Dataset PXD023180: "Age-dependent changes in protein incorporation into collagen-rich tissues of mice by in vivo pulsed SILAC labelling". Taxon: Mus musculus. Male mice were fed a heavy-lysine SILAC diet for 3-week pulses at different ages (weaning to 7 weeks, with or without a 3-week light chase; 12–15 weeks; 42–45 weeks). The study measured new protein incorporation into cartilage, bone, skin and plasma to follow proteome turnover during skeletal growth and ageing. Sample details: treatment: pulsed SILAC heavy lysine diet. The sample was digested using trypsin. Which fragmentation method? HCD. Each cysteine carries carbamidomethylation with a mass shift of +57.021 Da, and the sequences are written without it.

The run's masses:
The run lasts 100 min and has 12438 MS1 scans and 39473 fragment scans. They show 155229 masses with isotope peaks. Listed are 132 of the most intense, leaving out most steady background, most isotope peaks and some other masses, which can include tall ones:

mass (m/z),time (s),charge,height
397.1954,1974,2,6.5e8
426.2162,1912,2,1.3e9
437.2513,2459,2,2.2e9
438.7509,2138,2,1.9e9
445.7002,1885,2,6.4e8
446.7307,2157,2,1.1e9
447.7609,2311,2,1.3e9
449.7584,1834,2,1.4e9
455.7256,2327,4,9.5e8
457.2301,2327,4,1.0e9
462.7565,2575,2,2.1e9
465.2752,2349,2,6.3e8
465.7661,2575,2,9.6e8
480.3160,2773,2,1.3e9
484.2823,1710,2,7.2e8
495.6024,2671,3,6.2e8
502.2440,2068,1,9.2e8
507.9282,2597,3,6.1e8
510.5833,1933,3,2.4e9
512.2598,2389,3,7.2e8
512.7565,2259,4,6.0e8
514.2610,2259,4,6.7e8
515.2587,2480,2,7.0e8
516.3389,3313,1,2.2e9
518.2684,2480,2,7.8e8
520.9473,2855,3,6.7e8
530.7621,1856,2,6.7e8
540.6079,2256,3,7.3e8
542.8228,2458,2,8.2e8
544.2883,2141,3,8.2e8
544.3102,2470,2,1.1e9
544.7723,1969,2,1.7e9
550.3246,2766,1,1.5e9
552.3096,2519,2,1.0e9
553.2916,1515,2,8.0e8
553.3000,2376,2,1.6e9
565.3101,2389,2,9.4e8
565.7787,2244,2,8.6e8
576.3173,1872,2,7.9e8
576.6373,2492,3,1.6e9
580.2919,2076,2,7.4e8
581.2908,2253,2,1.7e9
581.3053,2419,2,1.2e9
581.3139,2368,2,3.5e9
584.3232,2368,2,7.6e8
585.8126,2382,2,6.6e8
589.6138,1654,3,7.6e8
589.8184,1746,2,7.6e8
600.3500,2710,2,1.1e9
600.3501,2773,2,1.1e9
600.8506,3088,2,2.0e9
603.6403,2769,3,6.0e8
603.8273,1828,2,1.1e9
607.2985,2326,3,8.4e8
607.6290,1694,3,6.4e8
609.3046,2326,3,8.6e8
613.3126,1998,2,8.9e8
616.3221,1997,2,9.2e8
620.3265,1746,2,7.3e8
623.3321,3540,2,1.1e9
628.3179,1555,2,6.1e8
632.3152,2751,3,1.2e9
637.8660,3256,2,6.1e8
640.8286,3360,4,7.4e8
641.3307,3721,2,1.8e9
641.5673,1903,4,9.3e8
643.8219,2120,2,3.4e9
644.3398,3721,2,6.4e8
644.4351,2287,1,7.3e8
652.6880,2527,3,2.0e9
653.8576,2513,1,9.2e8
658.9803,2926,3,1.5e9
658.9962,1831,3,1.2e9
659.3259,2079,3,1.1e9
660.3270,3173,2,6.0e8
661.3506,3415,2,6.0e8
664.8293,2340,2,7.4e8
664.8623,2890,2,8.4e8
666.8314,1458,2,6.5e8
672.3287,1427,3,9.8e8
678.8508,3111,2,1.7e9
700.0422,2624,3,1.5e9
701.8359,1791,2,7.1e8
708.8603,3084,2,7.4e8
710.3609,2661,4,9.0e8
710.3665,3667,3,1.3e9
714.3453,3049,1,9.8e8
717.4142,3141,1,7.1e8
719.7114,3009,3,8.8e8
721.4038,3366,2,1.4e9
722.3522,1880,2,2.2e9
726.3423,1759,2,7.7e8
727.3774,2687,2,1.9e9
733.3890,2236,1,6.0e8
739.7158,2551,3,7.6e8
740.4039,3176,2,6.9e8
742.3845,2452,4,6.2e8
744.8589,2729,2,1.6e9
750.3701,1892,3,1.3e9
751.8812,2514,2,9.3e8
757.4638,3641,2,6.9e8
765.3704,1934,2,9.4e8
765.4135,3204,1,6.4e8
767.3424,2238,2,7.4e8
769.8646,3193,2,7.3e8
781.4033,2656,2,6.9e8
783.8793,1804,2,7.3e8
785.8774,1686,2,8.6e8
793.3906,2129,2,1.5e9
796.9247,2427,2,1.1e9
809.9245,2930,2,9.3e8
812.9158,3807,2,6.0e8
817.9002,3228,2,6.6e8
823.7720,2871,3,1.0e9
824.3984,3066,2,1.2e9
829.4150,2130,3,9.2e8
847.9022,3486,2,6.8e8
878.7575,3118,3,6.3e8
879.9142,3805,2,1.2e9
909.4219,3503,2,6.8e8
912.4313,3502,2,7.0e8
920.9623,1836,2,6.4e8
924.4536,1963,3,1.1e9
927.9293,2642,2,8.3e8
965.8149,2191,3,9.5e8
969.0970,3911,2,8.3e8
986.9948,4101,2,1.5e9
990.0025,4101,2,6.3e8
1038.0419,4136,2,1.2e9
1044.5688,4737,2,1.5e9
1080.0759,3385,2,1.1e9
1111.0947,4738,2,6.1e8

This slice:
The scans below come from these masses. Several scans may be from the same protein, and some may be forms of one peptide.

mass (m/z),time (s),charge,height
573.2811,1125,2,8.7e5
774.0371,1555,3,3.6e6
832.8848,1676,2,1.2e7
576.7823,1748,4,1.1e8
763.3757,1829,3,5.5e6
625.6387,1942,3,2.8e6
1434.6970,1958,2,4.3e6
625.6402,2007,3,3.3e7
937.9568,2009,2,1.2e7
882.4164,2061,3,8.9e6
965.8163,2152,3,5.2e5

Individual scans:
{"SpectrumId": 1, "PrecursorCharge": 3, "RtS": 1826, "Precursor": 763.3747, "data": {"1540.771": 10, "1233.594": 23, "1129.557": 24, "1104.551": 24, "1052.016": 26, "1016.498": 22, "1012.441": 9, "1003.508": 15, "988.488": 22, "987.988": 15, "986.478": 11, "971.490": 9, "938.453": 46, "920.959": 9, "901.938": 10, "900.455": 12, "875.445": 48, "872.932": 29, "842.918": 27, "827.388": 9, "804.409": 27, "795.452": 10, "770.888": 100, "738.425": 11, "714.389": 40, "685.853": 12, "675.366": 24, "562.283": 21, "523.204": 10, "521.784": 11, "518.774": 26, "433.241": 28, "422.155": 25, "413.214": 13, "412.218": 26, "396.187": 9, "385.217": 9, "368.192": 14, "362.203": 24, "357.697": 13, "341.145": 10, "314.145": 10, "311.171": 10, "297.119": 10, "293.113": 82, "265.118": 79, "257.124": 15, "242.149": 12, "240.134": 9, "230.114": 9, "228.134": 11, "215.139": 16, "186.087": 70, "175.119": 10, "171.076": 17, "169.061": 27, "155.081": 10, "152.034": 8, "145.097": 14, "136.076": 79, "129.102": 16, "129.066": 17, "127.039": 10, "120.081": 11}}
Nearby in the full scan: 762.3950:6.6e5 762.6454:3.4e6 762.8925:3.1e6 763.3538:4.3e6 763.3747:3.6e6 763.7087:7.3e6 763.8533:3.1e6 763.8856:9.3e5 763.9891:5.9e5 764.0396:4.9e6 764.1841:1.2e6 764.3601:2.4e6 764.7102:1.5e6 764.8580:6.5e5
Peak labels: 770.888 (y16^2), 186.087 (b2), 938.453 (y19^2), 714.389 (y7), 872.932 (y18^2), 169.061 (b2-NH3), 412.218 (internal P[+15.9949]GP[+15.9949]K), 1052.016 (y22^2), 1129.557 (y12), 988.488 (y20^2+i), 1016.498 (y21^2), 257.124 (b3), 987.988 (y20^2), 413.214 (b5), 357.697 (y7^2), 900.455 (y9), 685.853 (y14^2), 228.134 (internal AGV), 120.081 (imm(F)), 175.119 (y1), 1540.771 (y16), 314.145 (b4), 341.145 (internal GEPG), 297.119 (b4-NH3), 385.217 (a5), 230.114 (internal GTA), 827.388 (b18-H2O^2), 396.187 (b5-NH3), 971.490 (y10)
Possible peptides:
1. GQAGVMGFP[+15.9949]GP[+15.9949]KGTAGEPGKAGER (moderate, 70%)

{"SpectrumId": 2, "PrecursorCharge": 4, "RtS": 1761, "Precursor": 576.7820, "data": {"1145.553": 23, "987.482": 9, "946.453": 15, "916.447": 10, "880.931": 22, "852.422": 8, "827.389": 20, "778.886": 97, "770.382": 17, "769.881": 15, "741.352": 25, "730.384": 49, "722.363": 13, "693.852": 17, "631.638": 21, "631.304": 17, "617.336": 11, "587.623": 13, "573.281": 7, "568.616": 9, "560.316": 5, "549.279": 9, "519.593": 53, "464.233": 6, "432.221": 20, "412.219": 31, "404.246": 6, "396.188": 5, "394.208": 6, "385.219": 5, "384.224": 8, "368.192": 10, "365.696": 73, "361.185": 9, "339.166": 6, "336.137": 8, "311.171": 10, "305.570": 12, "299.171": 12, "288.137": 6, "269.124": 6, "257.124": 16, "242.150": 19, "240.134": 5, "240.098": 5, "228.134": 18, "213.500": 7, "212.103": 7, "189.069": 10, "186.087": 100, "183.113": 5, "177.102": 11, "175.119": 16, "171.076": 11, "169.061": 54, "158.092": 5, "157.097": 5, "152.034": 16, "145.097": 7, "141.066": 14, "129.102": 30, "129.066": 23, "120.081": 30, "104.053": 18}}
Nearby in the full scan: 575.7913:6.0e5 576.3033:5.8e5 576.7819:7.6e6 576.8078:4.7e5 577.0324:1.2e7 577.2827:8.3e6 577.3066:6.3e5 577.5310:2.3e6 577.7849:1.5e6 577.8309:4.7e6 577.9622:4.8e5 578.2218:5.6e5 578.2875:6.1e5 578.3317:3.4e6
Peak labels: 186.087 (b2), 778.886 (y16^2), 365.696 (y7^2), 169.061 (b2-NH3), 519.593 (y16^3), 730.384 (y7), 412.219 (internal P[+15.9949]GP[+15.9949]K), 120.081 (imm(F)), 129.102 (internal GV-CO), 129.066 (internal AG), 1145.553 (y12), 880.931 (y18^2), 631.638 (y19^3+i), 432.221 (y4), 242.150 (internal P[+15.9949]K), 228.134 (internal AGV), 104.053 (imm(M)), 693.852 (y14^2), 770.382 (y16-H2O^2+i), 631.304 (y19^3), 257.124 (b3), 175.119 (y1), 769.881 (y16-H2O^2), 946.453 (y19^2), 722.363 (y15^2), 587.623 (y18^3), 299.171 (internal GP[+15.9949]K), 617.336 (y6), 171.076 (internal P[+15.9949]G), 916.447 (y9), 189.069 (internal MG), 361.185 (y3), 568.616 (y17^3), 987.482 (y10), 336.137 (internal MGF), 852.422 (y17^2), 573.281 (y12^2), 288.137 (internal GVM), 157.097 (internal GV), 560.316 (y5), 240.098 (b3-NH3), 396.188 (b5-NH3), 158.092 (a2)
Possible peptides:
1. GQAGVMGFP[+15.9949]GP[+15.9949]KGTAGEP[+15.9949]GKAGER (moderate, 75%)

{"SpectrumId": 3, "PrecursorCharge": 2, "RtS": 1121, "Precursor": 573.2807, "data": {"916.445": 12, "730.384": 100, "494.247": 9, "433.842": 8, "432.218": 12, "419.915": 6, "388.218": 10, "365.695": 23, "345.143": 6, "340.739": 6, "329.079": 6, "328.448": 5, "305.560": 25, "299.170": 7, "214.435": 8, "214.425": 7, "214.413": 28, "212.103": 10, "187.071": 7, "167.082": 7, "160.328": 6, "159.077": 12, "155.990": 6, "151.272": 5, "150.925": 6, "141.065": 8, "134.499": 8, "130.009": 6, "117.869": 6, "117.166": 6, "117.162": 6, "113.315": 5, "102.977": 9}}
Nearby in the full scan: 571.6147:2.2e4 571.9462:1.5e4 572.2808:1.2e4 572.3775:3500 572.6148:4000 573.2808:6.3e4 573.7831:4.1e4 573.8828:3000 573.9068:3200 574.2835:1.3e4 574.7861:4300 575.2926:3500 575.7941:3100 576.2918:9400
Peak labels: 730.384 (y7), 365.695 (y7^2), 916.445 (y9), 432.218 (y4), 159.077 (b2), 212.103 (b3-H2O), 494.247 (y10^2), 141.065 (b2-H2O), 299.170 (internal P[+15.9949]GK), 187.071 (internal GE)
Possible peptides:
1. GTAGEP[+15.9949]GKAGER (weak, 40%)

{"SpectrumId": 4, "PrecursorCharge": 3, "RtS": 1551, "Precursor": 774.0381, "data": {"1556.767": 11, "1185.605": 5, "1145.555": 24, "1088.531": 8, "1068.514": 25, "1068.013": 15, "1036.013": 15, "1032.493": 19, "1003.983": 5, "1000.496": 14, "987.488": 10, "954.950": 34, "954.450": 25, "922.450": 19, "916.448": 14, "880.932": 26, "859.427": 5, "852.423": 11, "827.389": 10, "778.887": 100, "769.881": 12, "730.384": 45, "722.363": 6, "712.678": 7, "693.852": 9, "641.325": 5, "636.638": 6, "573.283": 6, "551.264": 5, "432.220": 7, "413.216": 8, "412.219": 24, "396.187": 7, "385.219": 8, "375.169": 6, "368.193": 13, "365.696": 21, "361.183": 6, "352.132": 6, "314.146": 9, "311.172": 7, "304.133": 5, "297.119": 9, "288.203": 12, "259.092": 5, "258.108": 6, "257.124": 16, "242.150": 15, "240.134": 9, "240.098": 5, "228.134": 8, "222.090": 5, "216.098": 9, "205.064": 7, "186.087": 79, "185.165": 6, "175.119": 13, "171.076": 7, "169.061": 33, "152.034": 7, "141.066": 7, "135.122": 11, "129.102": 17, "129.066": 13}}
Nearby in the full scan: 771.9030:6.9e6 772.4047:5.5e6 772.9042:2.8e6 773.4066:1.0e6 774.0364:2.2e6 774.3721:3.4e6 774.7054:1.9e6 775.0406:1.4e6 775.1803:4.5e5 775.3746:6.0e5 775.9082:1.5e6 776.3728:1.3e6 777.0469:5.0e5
Peak labels: 778.887 (y16^2), 186.087 (b2), 730.384 (y7), 954.950 (y19^2+i), 169.061 (b2-NH3), 880.932 (y18^2), 1068.514 (y22^2+i), 954.450 (y19^2), 1145.555 (y12), 412.219 (internal P[+15.9949]GP[+15.9949]K), 365.696 (y7^2), 922.450 (y19-CH4SO^2), 1032.493 (y21^2), 257.124 (b3), 1068.013 (y22^2), 242.150 (internal P[+15.9949]K), 1036.013 (y22-CH4SO^2), 916.448 (y9), 1000.496 (y21-CH4SO^2), 175.119 (y1), 129.066 (internal AG), 769.881 (y16-H2O^2), 852.423 (y17^2), 1556.767 (y16), 987.488 (y10), 297.119 (b4-NH3), 693.852 (y14^2), 314.146 (b4), 385.219 (a5), 228.134 (internal AGV), 1088.531 (y11), 413.216 (b5), 205.064 (internal M[+15.9949]G), 432.220 (y4), 396.187 (b5-NH3), 171.076 (internal P[+15.9949]G), 722.363 (y15^2), 258.108 (internal AGE), 352.132 (internal M[+15.9949]GF), 573.283 (y12^2), 375.169 (internal AGVM[+15.9949]), 361.183 (y3), 1003.983 (y20^2), 859.427 (y8), 304.133 (internal GVM[+15.9949]), 240.098 (b3-NH3)
Possible peptides:
1. GQAGVM[+15.9949]GFP[+15.9949]GP[+15.9949]KGTAGEP[+15.9949]GKAGER (moderate, 75%)

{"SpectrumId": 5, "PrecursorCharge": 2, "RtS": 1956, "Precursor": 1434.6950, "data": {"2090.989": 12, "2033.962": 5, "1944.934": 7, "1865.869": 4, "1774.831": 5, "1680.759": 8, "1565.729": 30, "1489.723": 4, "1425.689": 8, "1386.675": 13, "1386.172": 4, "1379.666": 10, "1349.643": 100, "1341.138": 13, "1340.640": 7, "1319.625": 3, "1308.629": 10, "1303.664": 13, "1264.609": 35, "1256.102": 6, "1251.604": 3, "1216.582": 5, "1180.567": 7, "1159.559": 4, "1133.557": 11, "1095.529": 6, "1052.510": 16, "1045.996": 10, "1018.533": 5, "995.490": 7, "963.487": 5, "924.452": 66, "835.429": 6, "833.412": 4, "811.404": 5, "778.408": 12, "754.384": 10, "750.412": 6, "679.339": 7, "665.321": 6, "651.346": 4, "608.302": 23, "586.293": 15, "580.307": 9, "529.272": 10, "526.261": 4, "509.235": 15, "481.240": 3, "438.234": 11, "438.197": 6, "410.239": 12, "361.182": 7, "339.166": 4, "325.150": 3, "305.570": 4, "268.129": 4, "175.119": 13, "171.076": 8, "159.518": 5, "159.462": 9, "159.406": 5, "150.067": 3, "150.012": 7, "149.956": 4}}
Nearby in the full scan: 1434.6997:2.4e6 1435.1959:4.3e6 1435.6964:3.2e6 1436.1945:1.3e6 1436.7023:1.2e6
Peak labels: 1349.643 (y31^2), 924.452 (y10), 1264.609 (y29^2), 1565.729 (y18), 608.302 (b7), 1052.510 (y12), 509.235 (internal P[+15.9949]GPP[+15.9949]GA), 586.293 (y6), 175.119 (y1), 1341.138 (y31-NH3^2), 1303.664 (b15), 2090.989 (y24), 410.239 (a5), 778.408 (b9), 438.234 (b5), 1379.666 (y16), 1045.996 (y24^2), 529.272 (y5), 754.384 (y8), 1308.629 (y15), 580.307 (a7), 171.076 (internal P[+15.9949]G), 1425.689 (precursor-H2O^2), 1680.759 (y19), 679.339 (b8), 1944.934 (b23), 361.182 (y3), 995.490 (y11), 1340.640 (y31-H2O^2), 1180.567 (y13), 1095.529 (y25^2), 750.412 (a9), 1256.102 (y29-NH3^2), 835.429 (b10), 438.197 (internal P[+15.9949]GPP[+15.9949]G), 811.404 (y9), 2033.962 (y23), 339.166 (internal PP[+15.9949]GA), 1865.869 (y21), 1159.559 (y27^2), 1489.723 (b17), 651.346 (a8), 526.261 (internal PAGKDG), 268.129 (internal P[+15.9949]GP), 325.150 (internal GPP[+15.9949]G), 1251.604 (y14)
Possible peptides:
1. GLP[+15.9949]GPP[+15.9949]GAVGPAGKDGEAGAQGAP[+15.9949]GPAGPAGER (moderate, 70%)

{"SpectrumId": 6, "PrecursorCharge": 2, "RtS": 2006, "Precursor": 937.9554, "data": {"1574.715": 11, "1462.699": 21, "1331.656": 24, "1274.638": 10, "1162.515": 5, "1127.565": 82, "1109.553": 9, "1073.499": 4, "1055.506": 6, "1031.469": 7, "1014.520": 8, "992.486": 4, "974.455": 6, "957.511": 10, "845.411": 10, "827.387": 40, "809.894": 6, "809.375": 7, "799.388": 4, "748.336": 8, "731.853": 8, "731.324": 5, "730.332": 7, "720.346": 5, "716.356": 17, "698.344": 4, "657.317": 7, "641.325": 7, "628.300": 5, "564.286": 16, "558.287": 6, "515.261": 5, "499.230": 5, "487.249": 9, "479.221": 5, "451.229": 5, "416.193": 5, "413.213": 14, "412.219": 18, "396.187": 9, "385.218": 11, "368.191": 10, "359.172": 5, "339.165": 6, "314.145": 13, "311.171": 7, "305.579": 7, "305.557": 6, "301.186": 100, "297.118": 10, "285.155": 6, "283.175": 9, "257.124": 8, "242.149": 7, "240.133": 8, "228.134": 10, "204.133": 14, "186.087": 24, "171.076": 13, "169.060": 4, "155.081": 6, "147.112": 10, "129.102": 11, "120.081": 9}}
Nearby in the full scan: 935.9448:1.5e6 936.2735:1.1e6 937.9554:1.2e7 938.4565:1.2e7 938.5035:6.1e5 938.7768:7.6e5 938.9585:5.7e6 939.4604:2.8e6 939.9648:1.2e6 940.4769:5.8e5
Peak labels: 301.186 (y3), 1127.565 (y12), 827.387 (b18-H2O^2), 186.087 (b2), 1331.656 (y14), 1462.699 (y15), 412.219 (y4-H2O), 716.356 (y8), 564.286 (y12^2), 204.133 (y2), 413.213 (b5), 171.076 (internal P[+15.9949]G), 314.145 (b4), 1574.715 (b17), 129.102 (y1-H2O), 385.218 (a5), 845.411 (y18^2), 297.118 (b4-NH3), 228.134 (internal AGV), 147.112 (y1), 1274.638 (y13), 283.175 (y3-H2O), 487.249 (y5), 396.187 (b5-NH3), 120.081 (imm(F)), 1109.553 (y12-H2O), 257.124 (b3), 731.853 (y15^2), 1014.520 (y11), 748.336 (b8), 730.332 (b8-H2O), 641.325 (y7-H2O), 242.149 (internal P[+15.9949]K), 809.894 (y17^2), 155.081 (internal PG), 558.287 (y6), 359.172 (internal AGVM), 720.346 (a8), 698.344 (y8-H2O), 169.060 (b2-NH3)
Possible peptides:
1. GQAGVMGFP[+15.9949]GP[+15.9949]KGTAGEPGK (moderate, 75%)

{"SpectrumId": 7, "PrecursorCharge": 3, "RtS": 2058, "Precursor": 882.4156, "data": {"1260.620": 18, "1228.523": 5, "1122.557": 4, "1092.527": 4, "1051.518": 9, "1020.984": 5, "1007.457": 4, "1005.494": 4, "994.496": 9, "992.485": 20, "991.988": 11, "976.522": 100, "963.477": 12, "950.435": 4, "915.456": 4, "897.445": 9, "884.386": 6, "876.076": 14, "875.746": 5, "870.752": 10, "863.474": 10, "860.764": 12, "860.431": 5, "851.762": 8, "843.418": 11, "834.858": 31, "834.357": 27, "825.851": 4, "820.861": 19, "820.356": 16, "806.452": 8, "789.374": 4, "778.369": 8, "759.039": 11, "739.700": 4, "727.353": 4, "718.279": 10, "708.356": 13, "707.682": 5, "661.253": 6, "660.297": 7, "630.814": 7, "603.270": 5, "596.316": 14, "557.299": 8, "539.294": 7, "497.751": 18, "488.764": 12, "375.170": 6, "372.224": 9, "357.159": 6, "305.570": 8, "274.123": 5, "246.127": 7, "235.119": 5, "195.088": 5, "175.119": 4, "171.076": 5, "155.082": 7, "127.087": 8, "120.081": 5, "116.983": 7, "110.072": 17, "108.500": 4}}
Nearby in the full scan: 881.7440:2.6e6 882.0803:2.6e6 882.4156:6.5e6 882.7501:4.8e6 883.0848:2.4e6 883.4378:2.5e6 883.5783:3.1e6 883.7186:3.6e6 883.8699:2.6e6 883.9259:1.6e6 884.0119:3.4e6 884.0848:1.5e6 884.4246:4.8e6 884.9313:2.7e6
Peak labels: 497.751 (y11^2), 1051.518 (y12), 372.224 (y4), 897.445 (y10), 994.496 (y11), 557.299 (y6), 660.297 (b15^2), 884.386 (b10), 120.081 (imm(F)), 1122.557 (y13)
Possible peptides:
1. GAP[+15.9949]GDRGEAGPP[+15.9949]GPAGFAGPPGADGQPGAK (very weak, 35%)

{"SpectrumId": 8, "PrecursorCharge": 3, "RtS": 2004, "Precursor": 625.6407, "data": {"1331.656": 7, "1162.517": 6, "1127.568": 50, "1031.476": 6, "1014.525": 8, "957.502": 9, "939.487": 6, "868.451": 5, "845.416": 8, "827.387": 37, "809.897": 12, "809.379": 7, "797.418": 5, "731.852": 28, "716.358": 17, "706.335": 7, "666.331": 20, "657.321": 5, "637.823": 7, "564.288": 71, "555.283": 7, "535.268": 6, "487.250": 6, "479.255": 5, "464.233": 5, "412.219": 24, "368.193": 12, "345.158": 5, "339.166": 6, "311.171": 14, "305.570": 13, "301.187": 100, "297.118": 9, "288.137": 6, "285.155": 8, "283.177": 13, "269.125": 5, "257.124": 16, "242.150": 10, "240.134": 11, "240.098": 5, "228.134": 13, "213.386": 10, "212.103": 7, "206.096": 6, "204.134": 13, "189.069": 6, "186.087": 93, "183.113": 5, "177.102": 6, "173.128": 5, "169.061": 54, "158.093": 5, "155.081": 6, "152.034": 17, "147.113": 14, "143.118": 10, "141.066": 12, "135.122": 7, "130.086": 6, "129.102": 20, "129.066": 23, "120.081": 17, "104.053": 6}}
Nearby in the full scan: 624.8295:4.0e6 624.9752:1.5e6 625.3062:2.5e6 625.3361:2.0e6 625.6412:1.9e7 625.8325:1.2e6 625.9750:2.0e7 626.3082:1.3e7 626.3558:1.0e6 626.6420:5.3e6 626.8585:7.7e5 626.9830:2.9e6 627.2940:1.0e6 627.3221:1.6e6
Peak labels: 301.187 (y3), 186.087 (b2), 564.288 (y12^2), 169.061 (b2-NH3), 1127.568 (y12), 827.387 (b18-H2O^2), 731.852 (y15^2), 412.219 (y4-H2O), 129.066 (internal AG), 129.102 (y1-H2O), 666.331 (y14^2), 120.081 (imm(F)), 716.358 (y8), 257.124 (b3), 147.113 (y1), 204.134 (y2), 228.134 (internal AGV), 283.177 (y3-H2O), 809.897 (y17^2), 242.150 (internal P[+15.9949]K), 957.502 (y10), 297.118 (b4-NH3), 845.416 (y18^2), 1014.525 (y11), 637.823 (y13^2), 555.283 (y12-H2O^2), 1331.656 (y14), 939.487 (y10-H2O), 155.081 (internal PG), 288.137 (internal GVM), 104.053 (imm(M)), 130.086 (y1-NH3), 189.069 (internal MG), 487.250 (y5), 240.098 (b3-NH3), 158.093 (a2), 479.255 (y10^2), 657.321 (y14-H2O^2), 345.158 (internal GVMG)
Possible peptides:
1. GQAGVMGFP[+15.9949]GP[+15.9949]KGTAGEPGK (moderate, 75%)

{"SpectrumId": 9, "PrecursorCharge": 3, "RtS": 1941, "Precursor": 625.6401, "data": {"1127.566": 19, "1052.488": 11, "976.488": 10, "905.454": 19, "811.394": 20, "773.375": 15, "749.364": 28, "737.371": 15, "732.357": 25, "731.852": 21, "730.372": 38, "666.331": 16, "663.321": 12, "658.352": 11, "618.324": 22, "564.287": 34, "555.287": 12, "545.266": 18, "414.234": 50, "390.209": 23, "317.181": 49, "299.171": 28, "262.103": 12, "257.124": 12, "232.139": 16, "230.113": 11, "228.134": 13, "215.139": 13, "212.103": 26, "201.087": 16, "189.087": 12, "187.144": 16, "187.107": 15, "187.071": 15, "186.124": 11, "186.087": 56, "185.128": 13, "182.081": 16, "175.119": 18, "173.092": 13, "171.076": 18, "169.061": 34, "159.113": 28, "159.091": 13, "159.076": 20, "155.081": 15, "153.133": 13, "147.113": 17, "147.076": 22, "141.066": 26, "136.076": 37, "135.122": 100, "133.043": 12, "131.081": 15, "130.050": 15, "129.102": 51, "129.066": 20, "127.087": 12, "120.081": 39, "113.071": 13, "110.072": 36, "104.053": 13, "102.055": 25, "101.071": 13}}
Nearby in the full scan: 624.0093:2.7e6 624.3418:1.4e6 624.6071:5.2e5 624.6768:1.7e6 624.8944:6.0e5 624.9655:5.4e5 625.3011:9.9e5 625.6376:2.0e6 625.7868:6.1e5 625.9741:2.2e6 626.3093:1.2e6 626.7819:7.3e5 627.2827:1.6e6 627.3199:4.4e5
Peak labels: 186.087 (b2), 129.102 (y1-H2O), 317.181 (y3), 120.081 (imm(F)), 564.287 (y12^2), 169.061 (b2-NH3), 299.171 (y3-H2O), 212.103 (internal GTA-H2O), 732.357 (y8), 102.055 (imm(E)), 731.852 (y15^2), 1127.566 (y12), 147.113 (y1), 666.331 (y14^2), 187.107 (y2-NH3), 104.053 (imm(M)), 228.134 (internal AGV), 101.071 (imm(Q)), 257.124 (b3), 555.287 (y12-H2O^2), 230.113 (internal GTA), 186.124 (y2-H2O)
Possible peptides:
1. GQAGVMGFP[+15.9949]GPKGTAGEP[+15.9949]GK (very weak, 35%)

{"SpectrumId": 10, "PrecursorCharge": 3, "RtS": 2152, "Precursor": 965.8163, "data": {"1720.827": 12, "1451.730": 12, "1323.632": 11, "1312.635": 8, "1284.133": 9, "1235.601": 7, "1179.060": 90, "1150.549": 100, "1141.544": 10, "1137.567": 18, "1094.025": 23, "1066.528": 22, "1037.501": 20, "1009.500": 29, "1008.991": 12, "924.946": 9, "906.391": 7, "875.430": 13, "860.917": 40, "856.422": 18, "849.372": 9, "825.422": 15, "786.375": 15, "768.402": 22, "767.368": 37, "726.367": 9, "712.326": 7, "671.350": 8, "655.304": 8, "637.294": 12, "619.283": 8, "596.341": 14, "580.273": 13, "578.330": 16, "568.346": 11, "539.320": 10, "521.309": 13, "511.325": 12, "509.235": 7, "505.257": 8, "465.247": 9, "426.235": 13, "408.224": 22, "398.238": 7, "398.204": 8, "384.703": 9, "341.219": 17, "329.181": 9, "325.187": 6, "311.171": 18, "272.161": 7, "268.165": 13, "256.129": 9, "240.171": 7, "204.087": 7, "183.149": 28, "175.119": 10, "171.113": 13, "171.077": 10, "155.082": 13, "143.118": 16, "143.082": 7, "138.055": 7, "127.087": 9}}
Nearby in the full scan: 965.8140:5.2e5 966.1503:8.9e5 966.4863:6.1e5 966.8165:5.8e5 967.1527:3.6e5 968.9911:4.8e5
Peak labels: 1150.549 (y26^2), 1179.060 (y27^2), 860.917 (y19^2), 1009.500 (y11), 1094.025 (y25^2), 1066.528 (y12), 768.402 (y8), 408.224 (b5-H2O), 1037.501 (y24^2), 1137.567 (y13), 311.171 (b4-H2O), 578.330 (b7-H2O), 143.118 (a2), 825.422 (y9), 596.341 (b7), 171.113 (b2), 268.165 (internal GPI), 155.082 (internal GP), 521.309 (b6-H2O), 875.430 (y30^3), 426.235 (b5), 511.325 (a6), 1451.730 (y16), 1720.827 (y19), 1008.991 (y23^2), 1323.632 (y15), 568.346 (a7), 175.119 (y1), 539.320 (b6), 171.077 (internal GP[+15.9949]), 1141.544 (y26-H2O^2), 256.129 (internal TGP), 127.087 (internal GP-CO), 726.367 (y16^2), 329.181 (b4), 924.946 (y21^2), 384.703 (y8^2), 1284.133 (y29^2), 398.204 (internal PGDK), 671.350 (y7), 1312.635 (y30^2), 505.257 (y11^2), 1235.601 (y28^2), 143.082 (internal GP[+15.9949]-CO), 509.235 (internal P[+15.9949]P[+15.9949]GPAG), 398.238 (a5), 272.161 (b3), 325.187 (internal GPIG)
Possible peptides:
1. GLTGPIGP[+15.9949]P[+15.9949]GPAGAPGDKGEAGPSGPP[+15.9949]GPTGAR (moderate, 70%)

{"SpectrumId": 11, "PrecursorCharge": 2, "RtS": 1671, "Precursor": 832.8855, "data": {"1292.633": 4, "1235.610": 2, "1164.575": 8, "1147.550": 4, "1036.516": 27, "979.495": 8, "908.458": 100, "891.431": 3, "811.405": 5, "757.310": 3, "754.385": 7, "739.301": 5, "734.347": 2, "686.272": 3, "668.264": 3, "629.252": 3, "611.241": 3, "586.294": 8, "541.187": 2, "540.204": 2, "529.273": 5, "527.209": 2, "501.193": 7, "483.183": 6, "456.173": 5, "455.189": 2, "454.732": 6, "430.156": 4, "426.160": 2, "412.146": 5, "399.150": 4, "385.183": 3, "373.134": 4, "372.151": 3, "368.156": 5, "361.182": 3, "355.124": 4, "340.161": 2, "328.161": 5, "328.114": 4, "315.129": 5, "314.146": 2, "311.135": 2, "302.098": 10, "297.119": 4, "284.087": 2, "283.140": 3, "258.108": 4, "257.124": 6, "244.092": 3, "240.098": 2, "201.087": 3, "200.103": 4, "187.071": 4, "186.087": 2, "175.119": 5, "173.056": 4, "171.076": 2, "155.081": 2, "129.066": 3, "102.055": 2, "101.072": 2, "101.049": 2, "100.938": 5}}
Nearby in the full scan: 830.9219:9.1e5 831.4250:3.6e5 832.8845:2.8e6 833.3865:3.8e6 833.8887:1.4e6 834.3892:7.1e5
Peak labels: 908.458 (y10), 1036.516 (y12), 302.098 (b3), 1164.575 (y13), 586.294 (y6), 979.495 (y11), 754.385 (y8), 501.193 (b6), 257.124 (internal GAQ), 454.732 (y10^2), 483.183 (b6-H2O), 412.146 (b5-H2O), 175.119 (y1), 315.129 (internal GEAG), 739.301 (b9-H2O), 529.273 (y5), 328.161 (internal AGAQ), 811.405 (y9), 200.103 (internal AQ), 430.156 (b5), 1147.550 (y13-NH3), 258.108 (internal GEA), 1292.633 (y15), 373.134 (b4), 355.124 (b4-H2O), 173.056 (b2), 187.071 (internal GE), 757.310 (b9), 361.182 (y3), 611.241 (b7-H2O), 629.252 (b7), 891.431 (y10-NH3), 686.272 (b8), 283.140 (internal GAPG), 201.087 (internal EA), 129.066 (internal AG), 668.264 (b8-H2O), 155.081 (internal PG), 1235.610 (y14), 102.055 (imm(E)), 101.072 (imm(Q)), 186.087 (internal QG), 284.087 (b3-H2O), 314.146 (internal GAQG), 240.098 (internal GEA-H2O)
Possible peptides:
1. DGEAGAQGAPGPAGPAGER (very strong, 99%)

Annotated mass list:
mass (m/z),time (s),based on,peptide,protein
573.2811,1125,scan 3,GTAGEP[+15.9949]GKAGER (only a guess),"Col1a1, if the peptide is right"
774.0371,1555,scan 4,GQAGVM[+15.9949]GFP[+15.9949]GP[+15.9949]KGTAGEP[+15.9949]GKAGER (uncertain),"Col1a1, if the peptide is right"
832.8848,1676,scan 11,DGEAGAQGAPGPAGPAGER,Col1a1
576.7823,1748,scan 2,GQAGVMGFP[+15.9949]GP[+15.9949]KGTAGEP[+15.9949]GKAGER (uncertain),"Col1a1, if the peptide is right"
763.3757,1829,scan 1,GQAGVMGFP[+15.9949]GP[+15.9949]KGTAGEPGKAGER (uncertain),"Col1a1, if the peptide is right"
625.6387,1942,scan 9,GQAGVMGFP[+15.9949]GPKGTAGEP[+15.9949]GK (only a guess),"Col1a1, if the peptide is right"
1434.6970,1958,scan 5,GLP[+15.9949]GPP[+15.9949]GAVGPAGKDGEAGAQGAP[+15.9949]GPAGPAGER (uncertain),"Col1a1, if the peptide is right"
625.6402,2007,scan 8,GQAGVMGFP[+15.9949]GP[+15.9949]KGTAGEPGK (uncertain),"Col1a1, if the peptide is right"
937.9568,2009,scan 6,GQAGVMGFP[+15.9949]GP[+15.9949]KGTAGEPGK (uncertain),"Col1a1, if the peptide is right"
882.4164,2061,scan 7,GAP[+15.9949]GDRGEAGPP[+15.9949]GPAGFAGPPGADGQPGAK (only a guess),"Col1a1, if the peptide is right"
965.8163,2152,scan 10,GLTGPIGP[+15.9949]P[+15.9949]GPAGAPGDKGEAGPSGPP[+15.9949]GPTGAR (uncertain),"Col1a1, if the peptide is right"